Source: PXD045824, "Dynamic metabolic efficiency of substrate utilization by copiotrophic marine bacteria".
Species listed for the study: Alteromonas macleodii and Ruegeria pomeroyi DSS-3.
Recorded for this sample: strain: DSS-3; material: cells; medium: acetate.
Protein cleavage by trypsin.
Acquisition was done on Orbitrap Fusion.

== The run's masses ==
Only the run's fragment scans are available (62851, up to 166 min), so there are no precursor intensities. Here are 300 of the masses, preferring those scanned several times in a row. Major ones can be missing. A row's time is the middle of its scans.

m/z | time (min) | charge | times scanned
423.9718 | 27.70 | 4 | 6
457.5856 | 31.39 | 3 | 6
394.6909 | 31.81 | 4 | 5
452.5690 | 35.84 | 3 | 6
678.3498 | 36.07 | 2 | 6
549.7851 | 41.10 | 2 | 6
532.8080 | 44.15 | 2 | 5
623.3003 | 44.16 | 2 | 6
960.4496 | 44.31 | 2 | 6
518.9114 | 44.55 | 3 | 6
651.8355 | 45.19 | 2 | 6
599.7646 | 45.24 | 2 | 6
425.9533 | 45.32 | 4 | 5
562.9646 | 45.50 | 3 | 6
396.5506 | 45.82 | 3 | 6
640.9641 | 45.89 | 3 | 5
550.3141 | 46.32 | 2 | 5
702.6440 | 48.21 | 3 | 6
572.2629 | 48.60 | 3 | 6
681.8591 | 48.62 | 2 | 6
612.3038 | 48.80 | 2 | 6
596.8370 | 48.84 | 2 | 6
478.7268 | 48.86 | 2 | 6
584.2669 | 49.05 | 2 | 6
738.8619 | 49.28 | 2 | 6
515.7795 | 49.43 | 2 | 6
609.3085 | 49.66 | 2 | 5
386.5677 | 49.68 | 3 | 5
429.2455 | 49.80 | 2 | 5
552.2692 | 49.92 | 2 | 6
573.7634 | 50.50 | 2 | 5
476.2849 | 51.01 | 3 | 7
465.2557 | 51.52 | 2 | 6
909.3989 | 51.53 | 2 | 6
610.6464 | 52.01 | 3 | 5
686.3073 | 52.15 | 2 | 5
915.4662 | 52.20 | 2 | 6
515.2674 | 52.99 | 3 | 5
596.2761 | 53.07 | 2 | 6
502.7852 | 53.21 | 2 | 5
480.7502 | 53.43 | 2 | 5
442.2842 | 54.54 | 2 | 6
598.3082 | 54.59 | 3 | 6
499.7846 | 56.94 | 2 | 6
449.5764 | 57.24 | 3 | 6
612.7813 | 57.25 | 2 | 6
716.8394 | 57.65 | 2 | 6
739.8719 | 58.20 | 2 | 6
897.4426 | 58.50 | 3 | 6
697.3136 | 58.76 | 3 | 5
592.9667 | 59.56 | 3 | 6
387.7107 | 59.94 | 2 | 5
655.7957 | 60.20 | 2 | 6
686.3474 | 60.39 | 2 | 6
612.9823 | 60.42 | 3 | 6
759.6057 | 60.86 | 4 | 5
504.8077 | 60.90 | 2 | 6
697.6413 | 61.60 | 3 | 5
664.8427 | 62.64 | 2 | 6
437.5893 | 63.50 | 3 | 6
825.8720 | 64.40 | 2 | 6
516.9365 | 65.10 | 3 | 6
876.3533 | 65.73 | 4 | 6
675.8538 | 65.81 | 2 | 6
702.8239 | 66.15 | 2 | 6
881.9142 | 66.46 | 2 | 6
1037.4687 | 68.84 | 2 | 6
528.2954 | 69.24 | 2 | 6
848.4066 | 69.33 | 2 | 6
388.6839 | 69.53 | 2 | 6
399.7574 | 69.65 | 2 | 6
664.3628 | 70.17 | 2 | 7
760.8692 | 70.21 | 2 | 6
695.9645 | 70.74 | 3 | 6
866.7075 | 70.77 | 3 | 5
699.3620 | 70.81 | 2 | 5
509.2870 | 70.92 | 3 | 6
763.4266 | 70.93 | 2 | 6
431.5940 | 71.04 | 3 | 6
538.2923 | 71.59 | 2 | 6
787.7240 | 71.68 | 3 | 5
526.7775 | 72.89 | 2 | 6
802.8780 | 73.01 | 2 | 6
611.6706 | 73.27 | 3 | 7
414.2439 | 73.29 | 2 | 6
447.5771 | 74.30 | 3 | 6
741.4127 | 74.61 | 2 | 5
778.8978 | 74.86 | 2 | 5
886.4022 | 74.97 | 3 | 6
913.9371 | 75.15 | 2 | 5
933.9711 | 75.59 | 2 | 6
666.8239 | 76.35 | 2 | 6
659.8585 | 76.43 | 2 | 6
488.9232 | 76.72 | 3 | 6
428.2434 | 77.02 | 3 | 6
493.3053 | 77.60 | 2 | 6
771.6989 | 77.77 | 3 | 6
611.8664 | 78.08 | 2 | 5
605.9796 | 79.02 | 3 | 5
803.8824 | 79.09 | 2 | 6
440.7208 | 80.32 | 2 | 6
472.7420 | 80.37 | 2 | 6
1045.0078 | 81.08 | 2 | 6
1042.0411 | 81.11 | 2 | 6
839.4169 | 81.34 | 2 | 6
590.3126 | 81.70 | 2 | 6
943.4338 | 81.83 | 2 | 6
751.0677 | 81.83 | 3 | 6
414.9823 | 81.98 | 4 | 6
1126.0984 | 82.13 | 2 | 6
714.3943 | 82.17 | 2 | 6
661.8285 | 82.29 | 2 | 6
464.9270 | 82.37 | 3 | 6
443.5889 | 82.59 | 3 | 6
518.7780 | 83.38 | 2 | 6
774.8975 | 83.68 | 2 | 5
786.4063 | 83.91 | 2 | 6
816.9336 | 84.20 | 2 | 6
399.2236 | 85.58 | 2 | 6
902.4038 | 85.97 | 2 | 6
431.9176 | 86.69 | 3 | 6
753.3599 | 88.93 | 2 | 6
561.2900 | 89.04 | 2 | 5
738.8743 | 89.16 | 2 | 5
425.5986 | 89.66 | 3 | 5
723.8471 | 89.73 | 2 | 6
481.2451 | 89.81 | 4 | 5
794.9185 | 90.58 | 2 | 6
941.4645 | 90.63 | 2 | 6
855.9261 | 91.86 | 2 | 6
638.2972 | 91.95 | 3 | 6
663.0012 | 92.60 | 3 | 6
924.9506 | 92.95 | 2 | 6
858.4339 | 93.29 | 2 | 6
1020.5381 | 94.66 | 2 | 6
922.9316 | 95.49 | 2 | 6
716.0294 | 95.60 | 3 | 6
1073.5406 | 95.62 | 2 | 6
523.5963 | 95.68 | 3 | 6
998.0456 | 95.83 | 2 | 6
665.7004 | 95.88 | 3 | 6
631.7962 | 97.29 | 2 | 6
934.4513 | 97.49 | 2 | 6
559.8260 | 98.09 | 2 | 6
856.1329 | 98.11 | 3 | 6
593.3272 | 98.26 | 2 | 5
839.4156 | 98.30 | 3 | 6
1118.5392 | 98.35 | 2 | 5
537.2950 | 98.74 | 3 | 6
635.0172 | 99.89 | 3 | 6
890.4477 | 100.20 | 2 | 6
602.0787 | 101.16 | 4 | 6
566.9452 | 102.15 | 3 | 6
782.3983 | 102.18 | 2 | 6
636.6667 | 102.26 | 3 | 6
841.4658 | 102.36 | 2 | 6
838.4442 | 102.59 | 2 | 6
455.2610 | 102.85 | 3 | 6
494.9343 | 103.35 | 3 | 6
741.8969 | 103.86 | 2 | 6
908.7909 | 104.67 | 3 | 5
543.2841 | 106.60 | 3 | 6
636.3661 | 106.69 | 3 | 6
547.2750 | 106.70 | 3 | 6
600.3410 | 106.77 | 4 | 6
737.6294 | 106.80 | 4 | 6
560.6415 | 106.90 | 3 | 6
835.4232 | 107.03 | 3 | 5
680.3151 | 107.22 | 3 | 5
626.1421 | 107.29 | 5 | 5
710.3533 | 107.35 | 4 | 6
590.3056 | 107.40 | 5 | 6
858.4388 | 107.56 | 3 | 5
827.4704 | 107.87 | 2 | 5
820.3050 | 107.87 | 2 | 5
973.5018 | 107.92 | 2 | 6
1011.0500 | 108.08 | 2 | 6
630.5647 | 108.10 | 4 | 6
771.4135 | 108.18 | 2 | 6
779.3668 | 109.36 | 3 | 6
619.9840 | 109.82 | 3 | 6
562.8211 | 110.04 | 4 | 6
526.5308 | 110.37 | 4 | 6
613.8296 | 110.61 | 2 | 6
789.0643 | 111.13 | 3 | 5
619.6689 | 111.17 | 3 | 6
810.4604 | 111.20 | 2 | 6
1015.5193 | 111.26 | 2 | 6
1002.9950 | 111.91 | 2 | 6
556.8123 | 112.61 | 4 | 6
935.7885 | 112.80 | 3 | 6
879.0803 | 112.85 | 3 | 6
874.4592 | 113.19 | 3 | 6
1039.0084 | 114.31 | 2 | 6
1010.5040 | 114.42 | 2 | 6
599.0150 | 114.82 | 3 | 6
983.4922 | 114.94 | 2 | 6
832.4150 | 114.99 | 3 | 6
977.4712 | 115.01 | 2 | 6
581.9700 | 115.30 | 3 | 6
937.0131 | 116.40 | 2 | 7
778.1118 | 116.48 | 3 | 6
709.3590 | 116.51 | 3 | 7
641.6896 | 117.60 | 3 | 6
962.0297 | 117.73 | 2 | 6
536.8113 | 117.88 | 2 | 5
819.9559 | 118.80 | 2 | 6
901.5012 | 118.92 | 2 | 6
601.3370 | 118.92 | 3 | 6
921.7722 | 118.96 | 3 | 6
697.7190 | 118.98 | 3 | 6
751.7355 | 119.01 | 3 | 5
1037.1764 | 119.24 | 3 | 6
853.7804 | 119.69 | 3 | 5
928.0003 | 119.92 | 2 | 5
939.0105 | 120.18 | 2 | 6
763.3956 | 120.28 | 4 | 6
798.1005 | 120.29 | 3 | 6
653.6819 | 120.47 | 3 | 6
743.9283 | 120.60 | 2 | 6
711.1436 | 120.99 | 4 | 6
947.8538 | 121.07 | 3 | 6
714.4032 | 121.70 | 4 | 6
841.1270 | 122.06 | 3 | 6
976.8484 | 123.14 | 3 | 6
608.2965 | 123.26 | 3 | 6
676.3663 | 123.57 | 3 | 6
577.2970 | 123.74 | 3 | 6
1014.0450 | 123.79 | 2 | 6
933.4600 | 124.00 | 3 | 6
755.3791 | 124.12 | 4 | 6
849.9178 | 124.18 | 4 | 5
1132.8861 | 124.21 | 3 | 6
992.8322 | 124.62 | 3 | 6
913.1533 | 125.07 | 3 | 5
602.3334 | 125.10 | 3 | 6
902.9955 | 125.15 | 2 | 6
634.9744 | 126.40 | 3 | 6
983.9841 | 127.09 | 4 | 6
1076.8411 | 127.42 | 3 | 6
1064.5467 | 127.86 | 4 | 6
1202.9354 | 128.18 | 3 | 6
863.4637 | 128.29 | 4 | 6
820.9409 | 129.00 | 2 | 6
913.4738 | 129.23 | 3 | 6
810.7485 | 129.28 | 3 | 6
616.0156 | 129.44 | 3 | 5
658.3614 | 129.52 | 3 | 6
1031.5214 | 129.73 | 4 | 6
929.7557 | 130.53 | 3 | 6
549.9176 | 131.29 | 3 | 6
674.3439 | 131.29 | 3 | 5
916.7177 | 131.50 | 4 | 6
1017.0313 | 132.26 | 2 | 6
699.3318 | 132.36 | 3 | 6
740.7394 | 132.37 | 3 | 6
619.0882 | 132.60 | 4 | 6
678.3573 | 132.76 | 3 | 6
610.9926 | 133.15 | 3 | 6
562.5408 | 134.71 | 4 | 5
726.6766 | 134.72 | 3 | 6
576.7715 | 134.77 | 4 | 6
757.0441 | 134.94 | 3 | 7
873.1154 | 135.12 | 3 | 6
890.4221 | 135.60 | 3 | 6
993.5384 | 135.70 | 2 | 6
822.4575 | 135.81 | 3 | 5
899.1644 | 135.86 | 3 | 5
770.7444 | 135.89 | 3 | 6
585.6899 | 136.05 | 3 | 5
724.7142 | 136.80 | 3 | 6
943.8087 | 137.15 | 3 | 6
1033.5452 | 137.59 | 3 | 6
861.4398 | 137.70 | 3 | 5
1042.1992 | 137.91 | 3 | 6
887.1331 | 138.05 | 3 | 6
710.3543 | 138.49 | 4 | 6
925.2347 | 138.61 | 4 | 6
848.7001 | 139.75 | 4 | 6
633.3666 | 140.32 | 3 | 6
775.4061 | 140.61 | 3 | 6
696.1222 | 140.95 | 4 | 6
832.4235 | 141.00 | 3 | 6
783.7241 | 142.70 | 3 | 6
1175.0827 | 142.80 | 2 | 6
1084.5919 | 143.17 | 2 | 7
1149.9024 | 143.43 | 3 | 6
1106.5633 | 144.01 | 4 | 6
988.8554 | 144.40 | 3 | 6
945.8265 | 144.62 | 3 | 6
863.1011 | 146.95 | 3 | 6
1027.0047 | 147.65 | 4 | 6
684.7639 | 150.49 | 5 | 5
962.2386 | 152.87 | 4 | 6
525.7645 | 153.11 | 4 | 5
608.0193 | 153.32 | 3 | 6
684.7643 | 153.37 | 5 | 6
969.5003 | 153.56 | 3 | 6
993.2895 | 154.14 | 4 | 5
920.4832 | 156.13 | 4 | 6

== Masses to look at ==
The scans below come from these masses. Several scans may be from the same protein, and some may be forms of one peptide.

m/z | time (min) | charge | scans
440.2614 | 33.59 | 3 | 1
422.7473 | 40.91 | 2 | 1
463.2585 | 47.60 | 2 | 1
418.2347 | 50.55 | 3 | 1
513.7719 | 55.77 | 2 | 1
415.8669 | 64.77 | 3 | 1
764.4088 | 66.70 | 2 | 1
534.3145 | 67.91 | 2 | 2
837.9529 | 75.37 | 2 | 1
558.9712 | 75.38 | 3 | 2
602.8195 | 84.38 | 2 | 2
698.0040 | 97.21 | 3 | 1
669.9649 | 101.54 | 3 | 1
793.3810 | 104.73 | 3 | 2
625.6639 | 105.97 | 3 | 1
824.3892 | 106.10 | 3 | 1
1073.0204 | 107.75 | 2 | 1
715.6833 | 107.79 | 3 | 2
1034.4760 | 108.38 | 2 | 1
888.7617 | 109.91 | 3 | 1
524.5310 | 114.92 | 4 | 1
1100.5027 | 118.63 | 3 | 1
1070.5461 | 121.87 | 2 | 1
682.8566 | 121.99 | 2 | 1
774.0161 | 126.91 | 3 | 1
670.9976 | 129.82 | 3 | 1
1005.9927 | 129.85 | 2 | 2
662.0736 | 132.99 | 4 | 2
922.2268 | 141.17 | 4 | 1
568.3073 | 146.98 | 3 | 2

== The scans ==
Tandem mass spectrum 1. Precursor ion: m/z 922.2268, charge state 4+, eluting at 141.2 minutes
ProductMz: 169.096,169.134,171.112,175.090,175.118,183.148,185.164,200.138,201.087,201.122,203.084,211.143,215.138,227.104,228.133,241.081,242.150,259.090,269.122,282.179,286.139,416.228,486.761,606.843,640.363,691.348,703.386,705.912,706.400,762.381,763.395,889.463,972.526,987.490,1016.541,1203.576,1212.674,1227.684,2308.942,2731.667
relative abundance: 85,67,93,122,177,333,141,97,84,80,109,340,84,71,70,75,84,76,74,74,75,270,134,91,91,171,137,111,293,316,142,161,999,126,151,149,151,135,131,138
Ion assignments:
972.526 y9
762.381 y7
416.228 y4
175.118 y1
691.348 y6
1227.684 y12
486.761 y9²⁺
175.090 a2
203.084 b2
242.150 int(GAL)
282.179 int(ALP)
ID: AMEEQDLLFKPGQGALADMADKVAALPLAFQPGSR (confidence 60%)
From: Beta-lactamase (SPO1960, Q5LS10), if the peptide is right

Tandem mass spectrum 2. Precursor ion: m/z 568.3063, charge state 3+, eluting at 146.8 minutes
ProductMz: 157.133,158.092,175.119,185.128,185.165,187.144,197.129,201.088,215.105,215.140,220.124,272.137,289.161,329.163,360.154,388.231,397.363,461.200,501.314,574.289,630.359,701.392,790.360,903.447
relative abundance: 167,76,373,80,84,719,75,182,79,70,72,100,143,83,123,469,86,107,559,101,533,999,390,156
Ion assignments:
701.392 y6
187.144 int(LT-CO)
501.314 y4
630.359 y5
388.231 y3
790.360 b7
175.119 y1
201.088 int(AE)
903.447 b8
289.161 y2
360.154 int(PFD)
461.200 b4
574.289 b5
272.137 y2-NH3
158.092 y1-NH3
197.129 int(LT-H2O)
215.140 int(LT)
ID: TPFDLTDLVAELVNR (confidence 99%)
From: histidine kinase (SPO0188, Q5LWY2)

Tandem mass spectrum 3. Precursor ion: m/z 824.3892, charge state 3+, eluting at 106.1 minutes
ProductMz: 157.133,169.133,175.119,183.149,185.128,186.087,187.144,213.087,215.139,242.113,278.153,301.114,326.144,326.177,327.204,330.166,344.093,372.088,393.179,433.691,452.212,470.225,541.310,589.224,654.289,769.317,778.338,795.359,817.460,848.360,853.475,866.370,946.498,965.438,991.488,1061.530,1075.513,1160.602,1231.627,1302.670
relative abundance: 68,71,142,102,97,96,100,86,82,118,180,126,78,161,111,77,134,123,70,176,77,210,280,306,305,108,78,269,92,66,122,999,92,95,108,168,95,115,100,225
Ion assignments:
866.370 y8
589.224 int(PDGGFD)
654.289 y6
795.359 b8
470.225 b5
278.153 y2
433.691 y8²⁺
301.114 int(DGQ)
242.113 b3
769.317 y7
991.488 b10
187.144 int(TL-CO)
186.087 int(GQ)
1075.513 b11-NH3
965.438 y9
213.087 int(DP)
215.139 int(TL)
778.338 b8-NH3
326.144 int(PNN)
330.166 int(TLD)
452.212 b5-H2O
393.179 y3
848.360 y8-H2O
ID: SGPLDPNNPVTLDGQVPDGGFDMK at M+1 (confidence 90%)
From: Uncharacterized protein (SPO1977, Q5LRZ3)

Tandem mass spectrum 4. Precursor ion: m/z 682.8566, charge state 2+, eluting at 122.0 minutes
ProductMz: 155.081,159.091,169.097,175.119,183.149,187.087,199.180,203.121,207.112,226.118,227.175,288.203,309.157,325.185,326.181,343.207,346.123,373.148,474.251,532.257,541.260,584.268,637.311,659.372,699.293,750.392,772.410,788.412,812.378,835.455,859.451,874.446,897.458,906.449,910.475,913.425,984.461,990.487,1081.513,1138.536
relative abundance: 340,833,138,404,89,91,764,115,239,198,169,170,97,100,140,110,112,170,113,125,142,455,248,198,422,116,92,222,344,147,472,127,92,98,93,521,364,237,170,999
Ion assignments:
1138.536 y10
199.180 a2
913.425 y7
584.268 y4
699.293 y5
175.119 y1
984.461 y8
812.378 y6
155.081 int(GP)
226.118 int(GPA)
1081.513 y9
227.175 b2
541.260 y9²⁺
169.097 int(PA)
532.257 y9-H2O²⁺
ID: LIGPATLDFMMR (confidence 99%)
From: Beta-lactamase (SPO1960, Q5LS10)
Apparently also in the isolation window: ADWMAELEEIR [z=2] - y2 288.203, b3 373.148, y5 659.372, y6 788.412, y7 859.451, y8 990.487

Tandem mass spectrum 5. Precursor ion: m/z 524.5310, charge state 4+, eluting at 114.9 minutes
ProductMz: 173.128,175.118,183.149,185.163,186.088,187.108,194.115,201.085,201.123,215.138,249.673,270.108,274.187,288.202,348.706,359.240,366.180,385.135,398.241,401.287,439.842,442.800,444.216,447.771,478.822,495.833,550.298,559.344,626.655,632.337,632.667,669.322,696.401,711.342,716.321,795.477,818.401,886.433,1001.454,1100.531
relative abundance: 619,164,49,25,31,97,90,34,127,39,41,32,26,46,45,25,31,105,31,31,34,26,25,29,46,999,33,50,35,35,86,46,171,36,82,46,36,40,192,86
Ion assignments:
173.128 a2
696.401 y6
201.123 b2
559.344 y5
795.477 y7
348.706 y6²⁺
632.337 y17³⁺
398.241 y7²⁺
366.180 int(VHE)
447.771 y8²⁺
ID: TVDVTREDLGDVVHELGLK (confidence 90%)
From: L-threonine 3-dehydrogenase (tdh, Q5LN53)

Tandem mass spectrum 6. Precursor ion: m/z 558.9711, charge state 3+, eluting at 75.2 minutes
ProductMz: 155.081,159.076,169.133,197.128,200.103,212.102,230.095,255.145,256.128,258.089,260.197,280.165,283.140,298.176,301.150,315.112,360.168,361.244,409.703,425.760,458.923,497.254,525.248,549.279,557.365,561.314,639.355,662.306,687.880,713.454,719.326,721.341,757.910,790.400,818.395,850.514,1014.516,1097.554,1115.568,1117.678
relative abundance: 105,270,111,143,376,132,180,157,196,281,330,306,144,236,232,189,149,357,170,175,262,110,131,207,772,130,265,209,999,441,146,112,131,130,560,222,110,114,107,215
Ion assignments:
687.880 y13²⁺
557.365 y5
713.454 y7
200.103 b3
361.244 y3
260.197 y2
280.165 int(PVT-H2O)
258.089 int(PC(cam))
159.076 int(GT)
639.355 y12²⁺
298.176 int(PVT)
301.150 b4
850.514 y8
1117.678 y11
662.306 int(PC(cam)GPLH)
256.128 int(GTP)
315.112 int(PC(cam)G)
230.095 int(PC(cam)-CO)
425.760 y8²⁺
283.140 b4-H2O
197.128 int(VP)
525.248 int(PC(cam)GPL)
757.910 y15-H2O²⁺
169.133 int(VP-CO)
155.081 int(GP)
ID: AAGTPC(cam)GPLHGVPVTIK (confidence 99%)
From: Amidase family protein (SPO2938, Q5LPB0)

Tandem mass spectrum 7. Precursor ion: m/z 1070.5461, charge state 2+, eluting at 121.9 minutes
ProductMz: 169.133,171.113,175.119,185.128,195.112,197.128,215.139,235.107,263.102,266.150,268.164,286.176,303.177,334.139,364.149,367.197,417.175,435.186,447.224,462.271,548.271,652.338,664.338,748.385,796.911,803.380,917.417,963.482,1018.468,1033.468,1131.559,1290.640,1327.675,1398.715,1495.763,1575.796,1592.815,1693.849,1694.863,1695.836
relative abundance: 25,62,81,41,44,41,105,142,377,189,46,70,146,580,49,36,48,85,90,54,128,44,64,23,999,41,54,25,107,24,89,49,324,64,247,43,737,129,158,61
Ion assignments:
796.911 y15²⁺
1592.815 y15
334.139 b3
263.102 b2
1327.675 y12
1495.763 y14
266.150 int(PPA)
1694.863 y16 iso1
303.177 y3
235.107 a2
1693.849 y16
548.271 b5
1018.468 y9
215.139 int(IT)
447.224 b4
1131.559 y10
175.119 y1
286.176 int(AIT)
1398.715 y13
664.338 y12²⁺
917.417 y8
462.271 int(PPAPV)
268.164 int(APV)
195.112 int(PP)
1575.796 y15-NH3
197.128 int(PV)
185.128 int(AI)
803.380 y7
367.197 int(TPPA)
169.133 int(PV-CO)
748.385 y14²⁺
ID: DFAITPPAPVLTNWAQDAGR (confidence 99%)
From: Phosphopentomutase (deoB, Q5LPC0)

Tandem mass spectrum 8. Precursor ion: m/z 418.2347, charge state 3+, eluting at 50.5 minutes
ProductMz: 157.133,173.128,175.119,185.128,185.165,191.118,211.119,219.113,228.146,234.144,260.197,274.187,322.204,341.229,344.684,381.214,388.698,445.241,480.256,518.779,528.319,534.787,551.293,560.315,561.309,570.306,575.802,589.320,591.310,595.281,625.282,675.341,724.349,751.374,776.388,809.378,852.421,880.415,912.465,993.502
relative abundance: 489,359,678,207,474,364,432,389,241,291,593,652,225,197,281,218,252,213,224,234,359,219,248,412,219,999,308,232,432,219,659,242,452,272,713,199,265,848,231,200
Ion assignments:
570.306 y10²⁺
260.197 y2
157.133 a2
589.320 y5
912.465 y8
480.256 int(RPPE)
534.787 y9²⁺
185.128 b2
993.502 b9
341.229 b3
ID: LARPPEAEEIK (confidence 99%)
From: Uncharacterized protein (SPO1977, Q5LRZ3)

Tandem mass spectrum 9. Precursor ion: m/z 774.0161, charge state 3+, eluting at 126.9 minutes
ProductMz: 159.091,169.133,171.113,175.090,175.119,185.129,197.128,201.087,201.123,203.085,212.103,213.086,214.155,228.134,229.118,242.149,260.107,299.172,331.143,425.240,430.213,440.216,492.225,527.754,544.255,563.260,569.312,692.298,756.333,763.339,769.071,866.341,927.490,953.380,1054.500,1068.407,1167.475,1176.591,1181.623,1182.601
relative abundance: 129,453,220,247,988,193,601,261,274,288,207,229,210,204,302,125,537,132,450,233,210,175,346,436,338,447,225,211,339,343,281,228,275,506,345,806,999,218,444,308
Ion assignments:
1167.475 y11
175.119 y1
1068.407 y10
260.107 b2
953.380 y9
331.143 b3
563.260 y5
492.225 y4
1054.500 b10
763.339 y7
756.333 b7
544.255 b5
229.118 int(DL)
203.085 int(AM)
201.123 int(DL-CO)
201.087 int(AE)
175.090 int(AM-CO)
213.086 int(PD)
866.341 y8
171.113 int(AV)
692.298 y6
430.213 b4
212.103 int(NP)
228.134 int(LN)
440.216 int(NPDL)
299.172 int(QAV)
ID: MQAVNPDLNAVVDSCAEAAMDR (confidence 99%)
From: Amidase family protein (SPO2938, Q5LPB0)

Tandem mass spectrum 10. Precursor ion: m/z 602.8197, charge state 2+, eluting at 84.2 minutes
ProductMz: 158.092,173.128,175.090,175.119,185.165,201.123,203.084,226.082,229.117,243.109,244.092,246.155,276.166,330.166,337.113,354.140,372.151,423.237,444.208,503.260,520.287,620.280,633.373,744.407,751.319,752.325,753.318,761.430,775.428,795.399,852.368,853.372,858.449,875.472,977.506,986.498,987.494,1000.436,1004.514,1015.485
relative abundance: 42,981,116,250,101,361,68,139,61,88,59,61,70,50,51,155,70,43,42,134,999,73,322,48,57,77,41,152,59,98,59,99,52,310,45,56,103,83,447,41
Ion assignments:
520.287 y4
173.128 a2
1004.514 y8
201.123 b2
633.373 y5
875.472 y7
175.119 y1
354.140 int(ENQ-H2O)
761.430 y6
226.082 int(EN-H2O)
503.260 y4-NH3
987.494 y8-NH3
243.109 int(NQ)
276.166 y2
372.151 int(ENQ)
244.092 int(EN)
986.498 y8-H2O
858.449 y7-NH3
330.166 b3
744.407 y6-NH3
423.237 y3
158.092 y1-NH3
444.208 b4
ID: SIENQLPFTR (confidence 99%)
From: Beta-lactamase (SPO1960, Q5LS10)

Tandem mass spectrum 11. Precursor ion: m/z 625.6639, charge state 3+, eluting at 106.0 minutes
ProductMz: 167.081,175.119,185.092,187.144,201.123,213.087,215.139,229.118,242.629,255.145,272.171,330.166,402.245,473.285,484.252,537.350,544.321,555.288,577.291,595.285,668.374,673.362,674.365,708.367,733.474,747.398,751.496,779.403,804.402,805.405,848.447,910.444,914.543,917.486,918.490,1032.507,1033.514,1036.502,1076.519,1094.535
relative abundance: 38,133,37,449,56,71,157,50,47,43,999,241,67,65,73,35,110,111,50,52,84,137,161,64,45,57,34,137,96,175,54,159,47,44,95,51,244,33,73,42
Ion assignments:
272.171 y2
910.444 b9
779.403 b8
175.119 y1
555.288 y5
668.374 y6
484.252 y4
1076.519 b11-H2O
213.087 int(PD)
708.367 b7
201.123 int(SL)
595.285 b6
229.118 int(DL)
242.629 y4²⁺
255.145 y2-NH3
1094.535 b11
167.081 int(PS-H2O)
185.092 int(PS)
ID: SAADLHLAMPSLIAPDPR (confidence 99%)
From: Amidase family protein (SPO2938, Q5LPB0)
Apparently also in the isolation window: RVPIALTYITGIGNTSAK [z=3] - b5 537.350, y6 577.291, y8 747.398, y9 848.447, b8 914.543

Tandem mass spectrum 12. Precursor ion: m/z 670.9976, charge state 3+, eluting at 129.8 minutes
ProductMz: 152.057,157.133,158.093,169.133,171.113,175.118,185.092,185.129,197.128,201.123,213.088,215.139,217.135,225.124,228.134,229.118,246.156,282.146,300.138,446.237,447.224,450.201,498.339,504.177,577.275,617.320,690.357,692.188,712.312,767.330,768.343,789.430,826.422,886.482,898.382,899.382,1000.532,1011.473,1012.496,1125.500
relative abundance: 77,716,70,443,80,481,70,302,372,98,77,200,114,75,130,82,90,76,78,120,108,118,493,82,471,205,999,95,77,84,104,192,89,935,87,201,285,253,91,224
Ion assignments:
690.357 y6
886.482 y8
175.118 y1
577.275 y5
169.133 int(PV-CO)
197.128 int(PV)
1000.532 y9
1011.473 b10
1125.500 b11
789.430 y7
228.134 int(IN)
446.237 y4
450.201 b5-H2O
898.382 b9
767.330 b8
300.138 int(PMA)
282.146 int(PPS)
185.092 int(PS)
158.093 y1-NH3
ID: EGPPSPMAMINPVIMAAER (confidence 99%)
From: Peptide deformylase (def-2, Q5LNI6)

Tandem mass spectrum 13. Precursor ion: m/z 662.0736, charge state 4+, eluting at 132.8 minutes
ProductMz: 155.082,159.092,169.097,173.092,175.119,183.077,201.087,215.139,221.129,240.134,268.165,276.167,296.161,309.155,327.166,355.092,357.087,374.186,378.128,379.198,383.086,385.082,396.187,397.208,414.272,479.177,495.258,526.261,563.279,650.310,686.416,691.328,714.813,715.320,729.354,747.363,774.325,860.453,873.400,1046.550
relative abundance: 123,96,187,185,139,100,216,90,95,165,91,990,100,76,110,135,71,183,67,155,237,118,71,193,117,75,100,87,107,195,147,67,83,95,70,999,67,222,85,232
Ion assignments: no assignments
ID: no peptide assigned

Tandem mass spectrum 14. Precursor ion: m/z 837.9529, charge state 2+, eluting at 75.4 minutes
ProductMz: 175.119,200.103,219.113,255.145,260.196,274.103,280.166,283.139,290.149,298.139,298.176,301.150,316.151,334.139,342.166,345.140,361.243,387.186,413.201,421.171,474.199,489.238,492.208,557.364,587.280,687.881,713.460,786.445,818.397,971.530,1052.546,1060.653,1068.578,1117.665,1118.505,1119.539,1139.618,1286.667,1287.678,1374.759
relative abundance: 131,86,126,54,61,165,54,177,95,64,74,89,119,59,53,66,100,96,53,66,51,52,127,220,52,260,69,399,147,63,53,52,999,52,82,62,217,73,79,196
Same neutral mass as scan 6, at another charge and at about the same time. Shared peaks include that scan's b3, b4, y2, y3, y5, y7, y11 and y13²⁺.
Ion assignments:
687.881 y13²⁺
557.364 y5
1374.759 y13
283.139 b4-H2O
361.243 y3
301.150 b4
200.103 b3
298.176 int(PVT)
713.460 y7
260.196 y2
280.166 int(PVT-H2O)
1060.653 y10
1117.665 y11
ID: AAGTPC(cam)GPLHGVPVTIK (confidence 99%)
From: Amidase family protein (SPO2938, Q5LPB0)

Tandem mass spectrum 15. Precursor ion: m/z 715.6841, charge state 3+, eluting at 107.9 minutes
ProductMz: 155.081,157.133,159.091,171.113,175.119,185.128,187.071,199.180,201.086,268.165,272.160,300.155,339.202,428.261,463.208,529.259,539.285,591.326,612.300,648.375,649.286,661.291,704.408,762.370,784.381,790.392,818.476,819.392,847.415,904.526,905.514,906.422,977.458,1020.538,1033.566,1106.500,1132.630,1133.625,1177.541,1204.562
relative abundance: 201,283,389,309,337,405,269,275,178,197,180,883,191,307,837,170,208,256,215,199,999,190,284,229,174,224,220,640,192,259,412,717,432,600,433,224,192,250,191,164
Ion assignments:
649.286 y5
463.208 y4
906.422 y8
819.392 y7
977.458 y9
185.128 b2
159.091 imm W
175.119 y1
171.113 int(GL)
157.133 a2
187.071 int(DA)
762.370 y6
1106.500 y10
612.300 b7-H2O
539.285 int(PGLAAE)
155.081 int(PG)
268.165 int(PGL)
339.202 int(PGLA)
1177.541 y11
272.160 b3
201.086 int(AE)
784.381 b9
529.259 b6
ID: LASDAATPGLAAEASGLWGC(cam)AR (confidence 99%)
From: Phosphopentomutase (deoB, Q5LPC0)

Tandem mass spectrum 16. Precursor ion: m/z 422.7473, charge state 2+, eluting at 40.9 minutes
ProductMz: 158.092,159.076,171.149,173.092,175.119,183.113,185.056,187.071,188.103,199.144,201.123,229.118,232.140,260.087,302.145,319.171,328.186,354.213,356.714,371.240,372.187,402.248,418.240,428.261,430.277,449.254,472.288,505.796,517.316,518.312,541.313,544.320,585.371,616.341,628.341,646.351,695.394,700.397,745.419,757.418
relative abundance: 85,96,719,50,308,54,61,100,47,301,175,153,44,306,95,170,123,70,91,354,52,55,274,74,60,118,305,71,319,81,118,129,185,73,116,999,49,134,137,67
Ion assignments:
646.351 y6
171.149 a2
175.119 y1
199.144 b2
418.240 y4
201.123 int(VE-CO)
319.171 y3
229.118 int(VE)
745.419 y7
328.186 b3
628.341 y6-H2O
302.145 y3-NH3
158.092 y1-NH3
232.140 y2
ID: VVEVVSGR (confidence 99%)
From: Beta-lactamase (SPO1960, Q5LS10)
Apparently also in the isolation window: SGDLTPVR [z=2] - b3 260.087, y3 371.240, y4 472.288, y5 585.371, y6 700.397, y7 757.418

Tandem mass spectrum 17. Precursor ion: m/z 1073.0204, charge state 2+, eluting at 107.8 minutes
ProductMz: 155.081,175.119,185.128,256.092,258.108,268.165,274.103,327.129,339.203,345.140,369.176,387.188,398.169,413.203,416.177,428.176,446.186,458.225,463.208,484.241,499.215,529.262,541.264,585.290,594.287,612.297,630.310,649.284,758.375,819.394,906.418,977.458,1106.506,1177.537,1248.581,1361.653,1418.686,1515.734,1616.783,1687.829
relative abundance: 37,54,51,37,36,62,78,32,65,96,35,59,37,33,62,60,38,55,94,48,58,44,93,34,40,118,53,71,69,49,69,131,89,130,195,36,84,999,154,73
Same neutral mass as scan 15, at another charge and at about the same time. Shared peaks include scan 15's y1, y4, y5, y7, y8, y9, y10 and y11.
Ion assignments:
1515.734 y15
1248.581 y12
1616.783 y16
977.458 y9
1177.537 y11
612.297 b7-H2O
345.140 int(ASDA)
463.208 y4
1106.506 y10
1418.686 y14
274.103 int(ASD)
1687.829 y17
649.284 y5
758.375 y15²⁺
906.418 y8
339.203 int(PGLA)
268.165 int(PGL)
387.188 b4
458.225 b5
175.119 y1
630.310 b7
185.128 b2
819.394 y7
529.262 b6
446.186 y4-NH3
155.081 int(PG)
256.092 int(ASD-H2O)
1361.653 y13
258.108 int(DAA)
369.176 b4-H2O
ID: LASDAATPGLAAEASGLWGC(cam)AR (confidence 99%)
From: Phosphopentomutase (deoB, Q5LPC0)

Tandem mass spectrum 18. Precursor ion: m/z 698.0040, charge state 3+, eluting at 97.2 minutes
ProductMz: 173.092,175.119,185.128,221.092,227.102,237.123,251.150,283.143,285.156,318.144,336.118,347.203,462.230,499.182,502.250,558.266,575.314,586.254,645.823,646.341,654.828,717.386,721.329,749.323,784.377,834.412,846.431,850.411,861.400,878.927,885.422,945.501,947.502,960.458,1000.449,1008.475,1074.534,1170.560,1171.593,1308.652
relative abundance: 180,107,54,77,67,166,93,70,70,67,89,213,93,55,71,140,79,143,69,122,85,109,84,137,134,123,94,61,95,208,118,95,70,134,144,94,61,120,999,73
Ion assignments:
1171.593 y11
347.203 y3
878.927 y16²⁺
173.092 b2
1000.449 b9-H2O
960.458 y17²⁺
717.386 y7
175.119 y1
945.501 y9
846.431 y8
251.150 int(LH)
462.230 y4
336.118 int(GYD)
654.828 y12²⁺
575.314 y5
221.092 int(YG)
1308.652 y12
645.823 y12-H2O²⁺
227.102 int(PE)
318.144 b3-H2O
850.411 y15²⁺
1074.534 y10
499.182 int(YGYD)
185.128 int(AL)
ID: ATYGYDLHPEVEAALDTAR (confidence 99%)
From: Amidase family protein (SPO2938, Q5LPB0)

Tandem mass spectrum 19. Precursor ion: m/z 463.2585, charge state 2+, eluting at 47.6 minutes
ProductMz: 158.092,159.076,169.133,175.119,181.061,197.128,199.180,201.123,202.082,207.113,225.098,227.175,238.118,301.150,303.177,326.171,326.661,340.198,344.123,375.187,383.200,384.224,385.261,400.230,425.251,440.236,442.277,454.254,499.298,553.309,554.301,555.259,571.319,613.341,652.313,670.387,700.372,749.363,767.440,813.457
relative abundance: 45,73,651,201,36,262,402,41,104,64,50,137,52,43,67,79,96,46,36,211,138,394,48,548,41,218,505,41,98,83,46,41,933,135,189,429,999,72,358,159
Ion assignments:
571.319 y5
442.277 y4
670.387 y6
384.224 y7²⁺
767.440 y7
175.119 y1
553.309 y5-H2O
326.171 int(PVE)
159.076 b2
238.118 b3-H2O
158.092 y1-NH3
454.254 precursor-H2O²⁺
425.251 y4-NH3
ID: GTPVEGPIR (confidence 99%)
From: Amidase family protein (SPO2938, Q5LPB0)
Apparently also in the isolation window: ILSNVPAGR [z=2] - b2 227.175, y3 303.177, y4 400.230, y5 499.298, y6 613.341, y7 700.372, y8 813.457

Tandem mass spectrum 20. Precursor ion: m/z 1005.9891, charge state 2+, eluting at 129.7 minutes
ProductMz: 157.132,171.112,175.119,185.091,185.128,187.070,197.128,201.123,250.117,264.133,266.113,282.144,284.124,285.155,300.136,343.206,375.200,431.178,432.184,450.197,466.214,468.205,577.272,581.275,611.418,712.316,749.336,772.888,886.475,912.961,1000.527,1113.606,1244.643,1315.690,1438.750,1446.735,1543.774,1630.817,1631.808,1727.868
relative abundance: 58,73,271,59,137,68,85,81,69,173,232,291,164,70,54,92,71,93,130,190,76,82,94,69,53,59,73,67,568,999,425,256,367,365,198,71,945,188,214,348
The same neutral mass as scan 12, in a different charge state and at about the same time. Recurring here: scan 12's y1, y5, y8 and y9.
Ion assignments:
912.961 y17²⁺
1543.774 y14
886.475 y8
1000.527 y9
1244.643 y11
1315.690 y12
1727.868 y16
282.144 int(PPS)
175.119 y1
1113.606 y10
266.113 b3-H2O
1631.808 y15 iso1
450.197 b5-H2O
1630.817 y15
264.133 int(PPS-H2O)
284.124 b3
577.272 y5
431.178 int(PMAM)
197.128 int(PV)
468.205 b5
749.336 b8-H2O
1446.735 y13
375.200 y3
581.275 int(PPSPMA)
187.070 b2
185.091 int(PS)
300.136 int(PMA)
ID: EGPPSPMAMINPVIMAAER (confidence 99%)
From: Peptide deformylase (def-2, Q5LNI6)

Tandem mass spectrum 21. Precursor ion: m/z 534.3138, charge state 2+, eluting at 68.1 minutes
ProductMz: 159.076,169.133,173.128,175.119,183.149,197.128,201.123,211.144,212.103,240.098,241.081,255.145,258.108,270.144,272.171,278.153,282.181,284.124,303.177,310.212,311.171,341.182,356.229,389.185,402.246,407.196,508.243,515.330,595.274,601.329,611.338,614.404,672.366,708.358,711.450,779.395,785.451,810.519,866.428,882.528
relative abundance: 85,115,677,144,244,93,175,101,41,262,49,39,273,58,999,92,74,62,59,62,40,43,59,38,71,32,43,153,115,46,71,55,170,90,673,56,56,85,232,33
Ion assignments:
711.450 y7
258.108 b2
240.098 b2-H2O
515.330 y5
175.119 y1
810.519 y8
402.246 y4
310.212 int(PVL)
303.177 y3
356.229 y7²⁺
614.404 y6
241.081 b2-NH3
ID: EQVPVLVAGR (confidence 99%)
From: Phosphopentomutase (deoB, Q5LPC0)
Apparently also in the isolation window: DAPIATLDPR [z=2] - y2 272.171, b3 284.124, y5 601.329, y6 672.366, y7 785.451

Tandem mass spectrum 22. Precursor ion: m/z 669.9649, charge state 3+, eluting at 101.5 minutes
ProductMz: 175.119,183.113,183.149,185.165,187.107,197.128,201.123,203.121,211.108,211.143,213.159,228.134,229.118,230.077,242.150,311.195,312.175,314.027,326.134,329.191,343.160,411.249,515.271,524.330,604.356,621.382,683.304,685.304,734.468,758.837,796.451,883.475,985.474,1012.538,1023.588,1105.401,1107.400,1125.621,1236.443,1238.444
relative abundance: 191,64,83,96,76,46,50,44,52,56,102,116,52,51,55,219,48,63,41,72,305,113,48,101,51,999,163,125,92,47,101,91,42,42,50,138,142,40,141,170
Ion assignments:
175.119 y1
ID: DGSHPEDAVNHVTSQDSGR (confidence 50%)
From: Major pilin protein fimA (SPO2555, Q5LQD5), if the peptide is right

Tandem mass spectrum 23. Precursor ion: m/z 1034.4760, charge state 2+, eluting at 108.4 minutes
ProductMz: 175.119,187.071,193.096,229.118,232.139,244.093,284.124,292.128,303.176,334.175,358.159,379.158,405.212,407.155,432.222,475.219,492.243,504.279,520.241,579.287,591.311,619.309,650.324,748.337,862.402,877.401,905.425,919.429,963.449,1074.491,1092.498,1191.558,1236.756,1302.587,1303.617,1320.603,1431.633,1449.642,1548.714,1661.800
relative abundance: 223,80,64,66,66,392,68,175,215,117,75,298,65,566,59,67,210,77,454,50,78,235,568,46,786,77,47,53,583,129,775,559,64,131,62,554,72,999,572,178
Ion assignments:
1449.642 y13
862.402 y8
1092.498 y10
963.449 y9
1548.714 y14
650.324 y6
407.155 b4
1191.558 y11
1320.603 y12
520.241 b5
244.093 b3
379.158 a4
619.309 b6
175.119 y1
303.176 y3
492.243 a5
1661.800 y15
292.128 int(AGY)
1302.587 y12-H2O
1074.491 y10-H2O
334.175 int(GYL)
187.071 b2
591.311 a6
877.401 b8
358.159 int(VEE)
1431.633 y13-H2O
284.124 int(PDA)
232.139 y2
229.118 int(VE)
405.212 int(AGYL)
1303.617 b12
432.222 y4
579.287 y5
ID: DAGYLVEEVETPDAFEAGR (confidence 99%)
From: Amidase family protein (SPO2938, Q5LPB0)

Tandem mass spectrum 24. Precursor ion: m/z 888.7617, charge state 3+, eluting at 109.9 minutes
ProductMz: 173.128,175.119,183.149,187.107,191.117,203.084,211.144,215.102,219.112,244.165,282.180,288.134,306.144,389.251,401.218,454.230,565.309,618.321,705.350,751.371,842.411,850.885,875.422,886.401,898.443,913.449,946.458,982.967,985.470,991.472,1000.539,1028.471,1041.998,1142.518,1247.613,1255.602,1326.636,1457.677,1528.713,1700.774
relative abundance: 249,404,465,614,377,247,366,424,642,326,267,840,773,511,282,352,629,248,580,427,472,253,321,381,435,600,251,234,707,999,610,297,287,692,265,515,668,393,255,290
Ion assignments:
991.472 y20²⁺
288.134 b3-H2O
306.144 b3
1142.518 y11
1326.636 y13
219.112 b2
913.449 y9
705.350 y7
1255.602 y12
389.251 y3
842.411 y8
183.149 int(PL-CO)
175.119 y1
1457.677 y14
886.401 y18²⁺
191.117 a2
211.144 int(PL)
454.230 int(PLAGD)
1028.471 y10
1700.774 y17
1041.998 y21²⁺
401.218 b4-H2O
282.180 int(PLA)
1528.713 y15
850.885 y17²⁺
618.321 y6
203.084 int(AM)
982.967 y20-NH3²⁺
ID: FASLYTPLAGDAMALNDAHSGGDTLR (confidence 99%)
From: Beta-lactamase (SPO1960, Q5LS10)
Apparently also in the isolation window: DVFTMGARPIASMNALSFGEPSHPK [z=3] - b2 215.102, y2 244.165, y5 565.309, y7 751.371, y8 898.443, y9 985.470

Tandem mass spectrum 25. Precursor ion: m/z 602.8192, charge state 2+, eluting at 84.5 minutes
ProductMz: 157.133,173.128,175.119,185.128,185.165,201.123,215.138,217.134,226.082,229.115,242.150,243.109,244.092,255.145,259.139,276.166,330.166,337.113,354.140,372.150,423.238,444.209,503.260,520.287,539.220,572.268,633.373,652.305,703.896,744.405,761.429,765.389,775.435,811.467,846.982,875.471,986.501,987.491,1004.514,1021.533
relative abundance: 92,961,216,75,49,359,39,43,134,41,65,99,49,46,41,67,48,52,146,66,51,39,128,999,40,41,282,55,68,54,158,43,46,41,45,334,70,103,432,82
The same precursor as scan 10 and at about the same time. Shared peaks include that scan's y1, y2, y3, y4, y5, y6, y7 and y8.
Ion assignments:
520.287 y4
173.128 a2
1004.514 y8
201.123 b2
875.471 y7
633.373 y5
175.119 y1
761.429 y6
354.140 int(ENQ-H2O)
226.082 int(EN-H2O)
503.260 y4-NH3
987.491 y8-NH3
243.109 int(NQ)
986.501 y8-H2O
276.166 y2
372.150 int(ENQ)
242.150 int(QL)
744.405 y6-NH3
423.238 y3
244.092 int(EN)
330.166 b3
259.139 y2-NH3
572.268 b5
444.209 b4
ID: SIENQLPFTR (confidence 99%)
From: Beta-lactamase (SPO1960, Q5LS10)

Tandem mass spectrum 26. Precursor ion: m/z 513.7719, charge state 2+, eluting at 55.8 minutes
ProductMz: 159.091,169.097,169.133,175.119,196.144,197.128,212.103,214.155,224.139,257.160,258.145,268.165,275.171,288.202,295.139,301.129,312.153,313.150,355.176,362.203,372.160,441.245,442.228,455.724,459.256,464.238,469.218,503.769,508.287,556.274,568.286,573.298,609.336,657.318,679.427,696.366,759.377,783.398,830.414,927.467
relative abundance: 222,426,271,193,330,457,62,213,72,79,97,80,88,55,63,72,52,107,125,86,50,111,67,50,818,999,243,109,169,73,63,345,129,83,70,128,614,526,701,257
Ion assignments:
464.238 y8²⁺
459.256 y4
830.414 y7
759.377 y6
197.128 b2
169.097 int(PA)
573.298 y5
169.133 a2
927.467 y8
469.218 int(PAWN)
159.091 imm W
355.176 int(PAW)
441.245 y4-H2O
313.150 int(PSQ)
258.145 y2-NH3
275.171 y2
362.203 y3
268.165 b3
257.160 y2-H2O
556.274 y5-NH3
301.129 int(WN)
442.228 y4-NH3
568.286 b5
295.139 int(PSQ-H2O)
212.103 int(NP)
455.724 y8-NH3²⁺
ID: VPAWNPSQK (confidence 99%)
From: Amidase family protein (SPO2938, Q5LPB0)

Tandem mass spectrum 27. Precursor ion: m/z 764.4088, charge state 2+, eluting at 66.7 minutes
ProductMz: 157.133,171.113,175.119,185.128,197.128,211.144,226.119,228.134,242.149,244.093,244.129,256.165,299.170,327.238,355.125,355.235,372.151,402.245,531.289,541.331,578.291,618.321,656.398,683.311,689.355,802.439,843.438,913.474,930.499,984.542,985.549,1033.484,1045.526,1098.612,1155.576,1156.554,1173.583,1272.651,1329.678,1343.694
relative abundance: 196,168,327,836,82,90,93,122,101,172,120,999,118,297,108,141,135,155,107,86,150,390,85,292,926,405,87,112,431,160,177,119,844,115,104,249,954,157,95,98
Ion assignments:
256.165 b3
1173.583 y10
689.355 y6
1045.526 y9
185.128 b2
930.499 y8
802.439 y7
618.321 y5
175.119 y1
327.238 a4
1156.554 y10-NH3
157.133 a2
244.093 int(QD)
171.113 int(AV)
1272.651 y11
402.245 y3
578.291 y10-H2O²⁺
355.235 b4
372.151 int(QDQ)
228.134 int(VQ)
299.170 int(AVQ)
913.474 y8-NH3
531.289 y4
1155.576 y10-H2O
242.149 int(QI)
1343.694 y12
ID: LAAVQDQIASEQVR (confidence 99%)
From: Magnesium transporter, CorA family (SPOA0218, Q5LL11)

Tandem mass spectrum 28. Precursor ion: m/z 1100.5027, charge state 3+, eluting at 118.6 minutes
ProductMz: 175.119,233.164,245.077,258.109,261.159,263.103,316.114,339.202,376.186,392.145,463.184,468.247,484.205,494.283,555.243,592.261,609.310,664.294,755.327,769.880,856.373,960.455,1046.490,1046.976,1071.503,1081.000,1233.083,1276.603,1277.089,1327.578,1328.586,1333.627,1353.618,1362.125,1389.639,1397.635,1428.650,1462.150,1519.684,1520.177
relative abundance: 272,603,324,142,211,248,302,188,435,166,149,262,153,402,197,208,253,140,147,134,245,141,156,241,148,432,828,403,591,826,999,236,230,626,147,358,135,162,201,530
Ion assignments:
1233.083 y23²⁺
1362.125 y26²⁺
233.164 a2
1520.177 y29²⁺ iso1
376.186 b3
1276.603 y24²⁺
494.283 y3
1397.635 y27²⁺
245.077 int(DE)
316.114 int(DEA)
175.119 y1
609.310 y4
263.103 int(FD)
1333.627 y25²⁺
1353.618 y26-NH3²⁺
261.159 b2
1519.684 y29²⁺
392.145 int(FDE)
1462.150 y28²⁺
1046.490 y20²⁺
463.184 int(FDEA)
258.109 int(EAG)
960.455 y18²⁺
769.880 y15²⁺
ID: LFDEAGNSPFETASMYSGGGGLVSSIDDYRR at M+1 (confidence 90%)
From: Beta-lactamase (SPO1960, Q5LS10)

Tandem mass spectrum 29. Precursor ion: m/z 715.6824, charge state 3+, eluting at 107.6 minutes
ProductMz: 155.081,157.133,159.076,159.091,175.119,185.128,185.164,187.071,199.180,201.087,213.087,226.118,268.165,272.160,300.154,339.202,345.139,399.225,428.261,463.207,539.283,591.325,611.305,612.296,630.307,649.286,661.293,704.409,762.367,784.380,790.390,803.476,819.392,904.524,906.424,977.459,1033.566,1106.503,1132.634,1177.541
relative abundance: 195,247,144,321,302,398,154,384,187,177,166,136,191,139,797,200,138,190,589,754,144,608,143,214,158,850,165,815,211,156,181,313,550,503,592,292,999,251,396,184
Same neutral mass as scan 17, at another charge and at about the same time. Shared peaks include that scan's y1, y4, y5, y7, y8, y9, y10 and y11.
Ion assignments:
649.286 y5
463.207 y4
906.424 y8
819.392 y7
185.128 b2
187.071 int(DA)
159.091 imm W
175.119 y1
977.459 y9
1106.503 y10
157.133 a2
612.296 b7-H2O
762.367 y6
339.202 int(PGLA)
155.081 int(PG)
268.165 int(PGL)
1177.541 y11
201.087 int(AE)
630.307 b7
784.380 b9
159.076 int(AS)
539.283 int(PGLAAE)
272.160 b3
345.139 int(ASDA)
ID: LASDAATPGLAAEASGLWGC(cam)AR (confidence 99%)
From: Phosphopentomutase (deoB, Q5LPC0)

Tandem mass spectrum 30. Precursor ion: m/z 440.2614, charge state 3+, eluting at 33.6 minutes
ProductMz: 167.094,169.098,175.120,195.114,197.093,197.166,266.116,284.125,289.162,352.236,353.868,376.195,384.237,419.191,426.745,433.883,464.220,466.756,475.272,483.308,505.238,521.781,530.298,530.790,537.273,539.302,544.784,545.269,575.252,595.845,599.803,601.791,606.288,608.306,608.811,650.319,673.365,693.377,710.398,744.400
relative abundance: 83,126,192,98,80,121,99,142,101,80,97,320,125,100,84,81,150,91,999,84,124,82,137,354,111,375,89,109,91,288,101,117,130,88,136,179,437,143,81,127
Ion assignments: no assignments
ID: unknown
A peptide near this m/z would explain some peaks: VQRVPETESGGR [z=3] - y1 175.120, y3 289.162, y4 376.195, b3 384.237, y5 505.238, y6 606.288

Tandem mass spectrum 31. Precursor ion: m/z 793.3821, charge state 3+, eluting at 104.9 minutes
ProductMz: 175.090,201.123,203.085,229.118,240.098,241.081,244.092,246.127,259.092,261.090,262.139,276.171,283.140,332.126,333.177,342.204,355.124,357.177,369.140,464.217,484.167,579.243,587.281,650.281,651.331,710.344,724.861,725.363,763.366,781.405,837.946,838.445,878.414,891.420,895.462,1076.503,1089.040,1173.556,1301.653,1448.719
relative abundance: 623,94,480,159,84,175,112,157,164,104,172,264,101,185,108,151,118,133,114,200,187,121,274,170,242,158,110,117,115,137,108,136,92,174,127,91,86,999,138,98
Ion assignments:
1173.556 y12
175.090 a2
203.085 b2
587.281 y12²⁺
276.171 int(FK)
651.331 y13²⁺
464.217 y4
332.126 b3
241.081 int(EE-H2O)
891.420 y9
262.139 y2
650.281 y6
259.092 int(EE)
229.118 int(DL)
342.204 int(DLL)
1301.653 y13
781.405 y15²⁺
838.445 y16²⁺ iso1
357.177 int(QDL)
895.462 y17²⁺
579.243 y5
725.363 y14²⁺ iso1
763.366 y7
244.092 int(QD)
724.861 y14²⁺
333.177 y3
837.946 y16²⁺
261.090 int(ME)
283.140 int(PGQ)
1448.719 y14
201.123 int(DL-CO)
1076.503 y11
ID: AMEEQDLLFKPGQGALADMADK (confidence 99%)
From: Beta-lactamase (SPO1960, Q5LS10)

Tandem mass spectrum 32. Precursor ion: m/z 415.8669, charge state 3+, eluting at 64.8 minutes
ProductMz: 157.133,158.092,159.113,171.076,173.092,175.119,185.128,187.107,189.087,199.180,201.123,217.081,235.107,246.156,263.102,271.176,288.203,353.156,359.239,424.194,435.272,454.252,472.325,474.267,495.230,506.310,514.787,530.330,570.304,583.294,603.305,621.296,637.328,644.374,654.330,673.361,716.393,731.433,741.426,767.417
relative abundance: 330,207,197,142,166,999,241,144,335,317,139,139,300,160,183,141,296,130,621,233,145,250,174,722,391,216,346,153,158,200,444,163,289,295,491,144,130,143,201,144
Ion assignments:
175.119 y1
654.330 y6
189.087 a2
454.252 y4
158.092 y1-NH3
583.294 y5
767.417 y7
217.081 b2
ID: SEDFIAEAAHR (confidence 99%)
From: histidine kinase (SPO0188, Q5LWY2)
Apparently also in the isolation window: SQMRPGDLLAR [z=3] - y2 246.156, y3 359.239, y4 472.325, y6 644.374, y7 741.426

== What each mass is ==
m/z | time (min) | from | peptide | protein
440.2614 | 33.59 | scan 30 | unknown | -
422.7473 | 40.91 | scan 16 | VVEVVSGR | Beta-lactamase (Q5LS10)
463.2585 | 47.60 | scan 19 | GTPVEGPIR | Amidase family protein (Q5LPB0)
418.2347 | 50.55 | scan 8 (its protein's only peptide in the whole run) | LARPPEAEEIK | Uncharacterized protein (Q5LRZ3) (rests on one peptide)
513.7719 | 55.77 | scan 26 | VPAWNPSQK | Amidase family protein (Q5LPB0)
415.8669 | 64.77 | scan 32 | SEDFIAEAAHR | histidine kinase (Q5LWY2)
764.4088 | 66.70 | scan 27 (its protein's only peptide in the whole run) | LAAVQDQIASEQVR | Magnesium transporter, CorA family (Q5LL11) (rests on one peptide)
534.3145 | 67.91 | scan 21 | EQVPVLVAGR | deoB
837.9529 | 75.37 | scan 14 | AAGTPC(cam)GPLHGVPVTIK | Amidase family protein (Q5LPB0)
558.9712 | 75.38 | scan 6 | AAGTPC(cam)GPLHGVPVTIK | Amidase family protein (Q5LPB0)
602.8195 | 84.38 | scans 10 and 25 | SIENQLPFTR | Beta-lactamase (Q5LS10)
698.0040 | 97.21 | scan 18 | ATYGYDLHPEVEAALDTAR | Amidase family protein (Q5LPB0)
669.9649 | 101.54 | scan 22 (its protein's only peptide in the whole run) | DGSHPEDAVNHVTSQDSGR (only a guess) | Major pilin protein fimA (Q5LQD5), if the peptide is right (rests on one peptide)
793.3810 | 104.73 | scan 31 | AMEEQDLLFKPGQGALADMADK | Beta-lactamase (Q5LS10)
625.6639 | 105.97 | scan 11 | SAADLHLAMPSLIAPDPR | Amidase family protein (Q5LPB0)
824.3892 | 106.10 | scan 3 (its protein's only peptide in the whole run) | SGPLDPNNPVTLDGQVPDGGFDMK at M+1 | Uncharacterized protein (Q5LRZ3) (rests on one peptide)
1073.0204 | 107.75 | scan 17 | LASDAATPGLAAEASGLWGC(cam)AR | deoB
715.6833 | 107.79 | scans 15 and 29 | LASDAATPGLAAEASGLWGC(cam)AR | deoB
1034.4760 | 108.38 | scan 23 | DAGYLVEEVETPDAFEAGR | Amidase family protein (Q5LPB0)
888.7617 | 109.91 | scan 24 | FASLYTPLAGDAMALNDAHSGGDTLR | Beta-lactamase (Q5LS10)
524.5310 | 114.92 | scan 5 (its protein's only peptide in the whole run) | TVDVTREDLGDVVHELGLK | tdh (rests on one peptide)
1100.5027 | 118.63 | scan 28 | LFDEAGNSPFETASMYSGGGGLVSSIDDYRR at M+1 | Beta-lactamase (Q5LS10)
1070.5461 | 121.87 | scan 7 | DFAITPPAPVLTNWAQDAGR | deoB
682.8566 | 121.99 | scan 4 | LIGPATLDFMMR | Beta-lactamase (Q5LS10)
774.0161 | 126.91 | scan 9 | MQAVNPDLNAVVDSCAEAAMDR | Amidase family protein (Q5LPB0)
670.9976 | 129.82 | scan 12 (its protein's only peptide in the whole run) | EGPPSPMAMINPVIMAAER | def-2 (rests on one peptide)
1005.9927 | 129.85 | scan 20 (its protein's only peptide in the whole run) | EGPPSPMAMINPVIMAAER | def-2 (rests on one peptide)
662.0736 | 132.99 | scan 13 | unknown | -
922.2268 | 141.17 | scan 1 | AMEEQDLLFKPGQGALADMADKVAALPLAFQPGSR (uncertain) | Beta-lactamase (Q5LS10), if the peptide is right
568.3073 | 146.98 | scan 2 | TPFDLTDLVAELVNR | histidine kinase (Q5LWY2)

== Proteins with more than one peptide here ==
- Scans 2 and 32: 2 peptides of histidine kinase (SPO0188, Q5LWY2). These scans cover residues 242-252 and 313-327 of its 461 residues.
- Scans 3 and 8: 2 peptides of Uncharacterized protein (SPO1977, Q5LRZ3). These scans cover residues 136-146 and 316-339 of its 351 residues.
- Scans 4, 10, 16, 24, 25, 28 and 31: 6 peptides of Beta-lactamase (SPO1960, Q5LS10). These scans cover residues 53-62, 148-169, 195-202, 233-289 and 305-316 of its 411 residues. Scan 1 may belong here too.
- Scans 6, 9, 11, 14, 18, 19, 23 and 26: 7 peptides of Amidase family protein (SPO2938, Q5LPB0). These scans cover residues 36-57, 66-82, 201-209, 228-245, 256-264, 270-288 and 293-311 of its 476 residues.
- Scans 7, 15, 17, 21 and 29: 3 peptides of Phosphopentomutase (deoB, Q5LPC0). These scans cover residues 72-93, 233-252 and 361-370 of its 403 residues.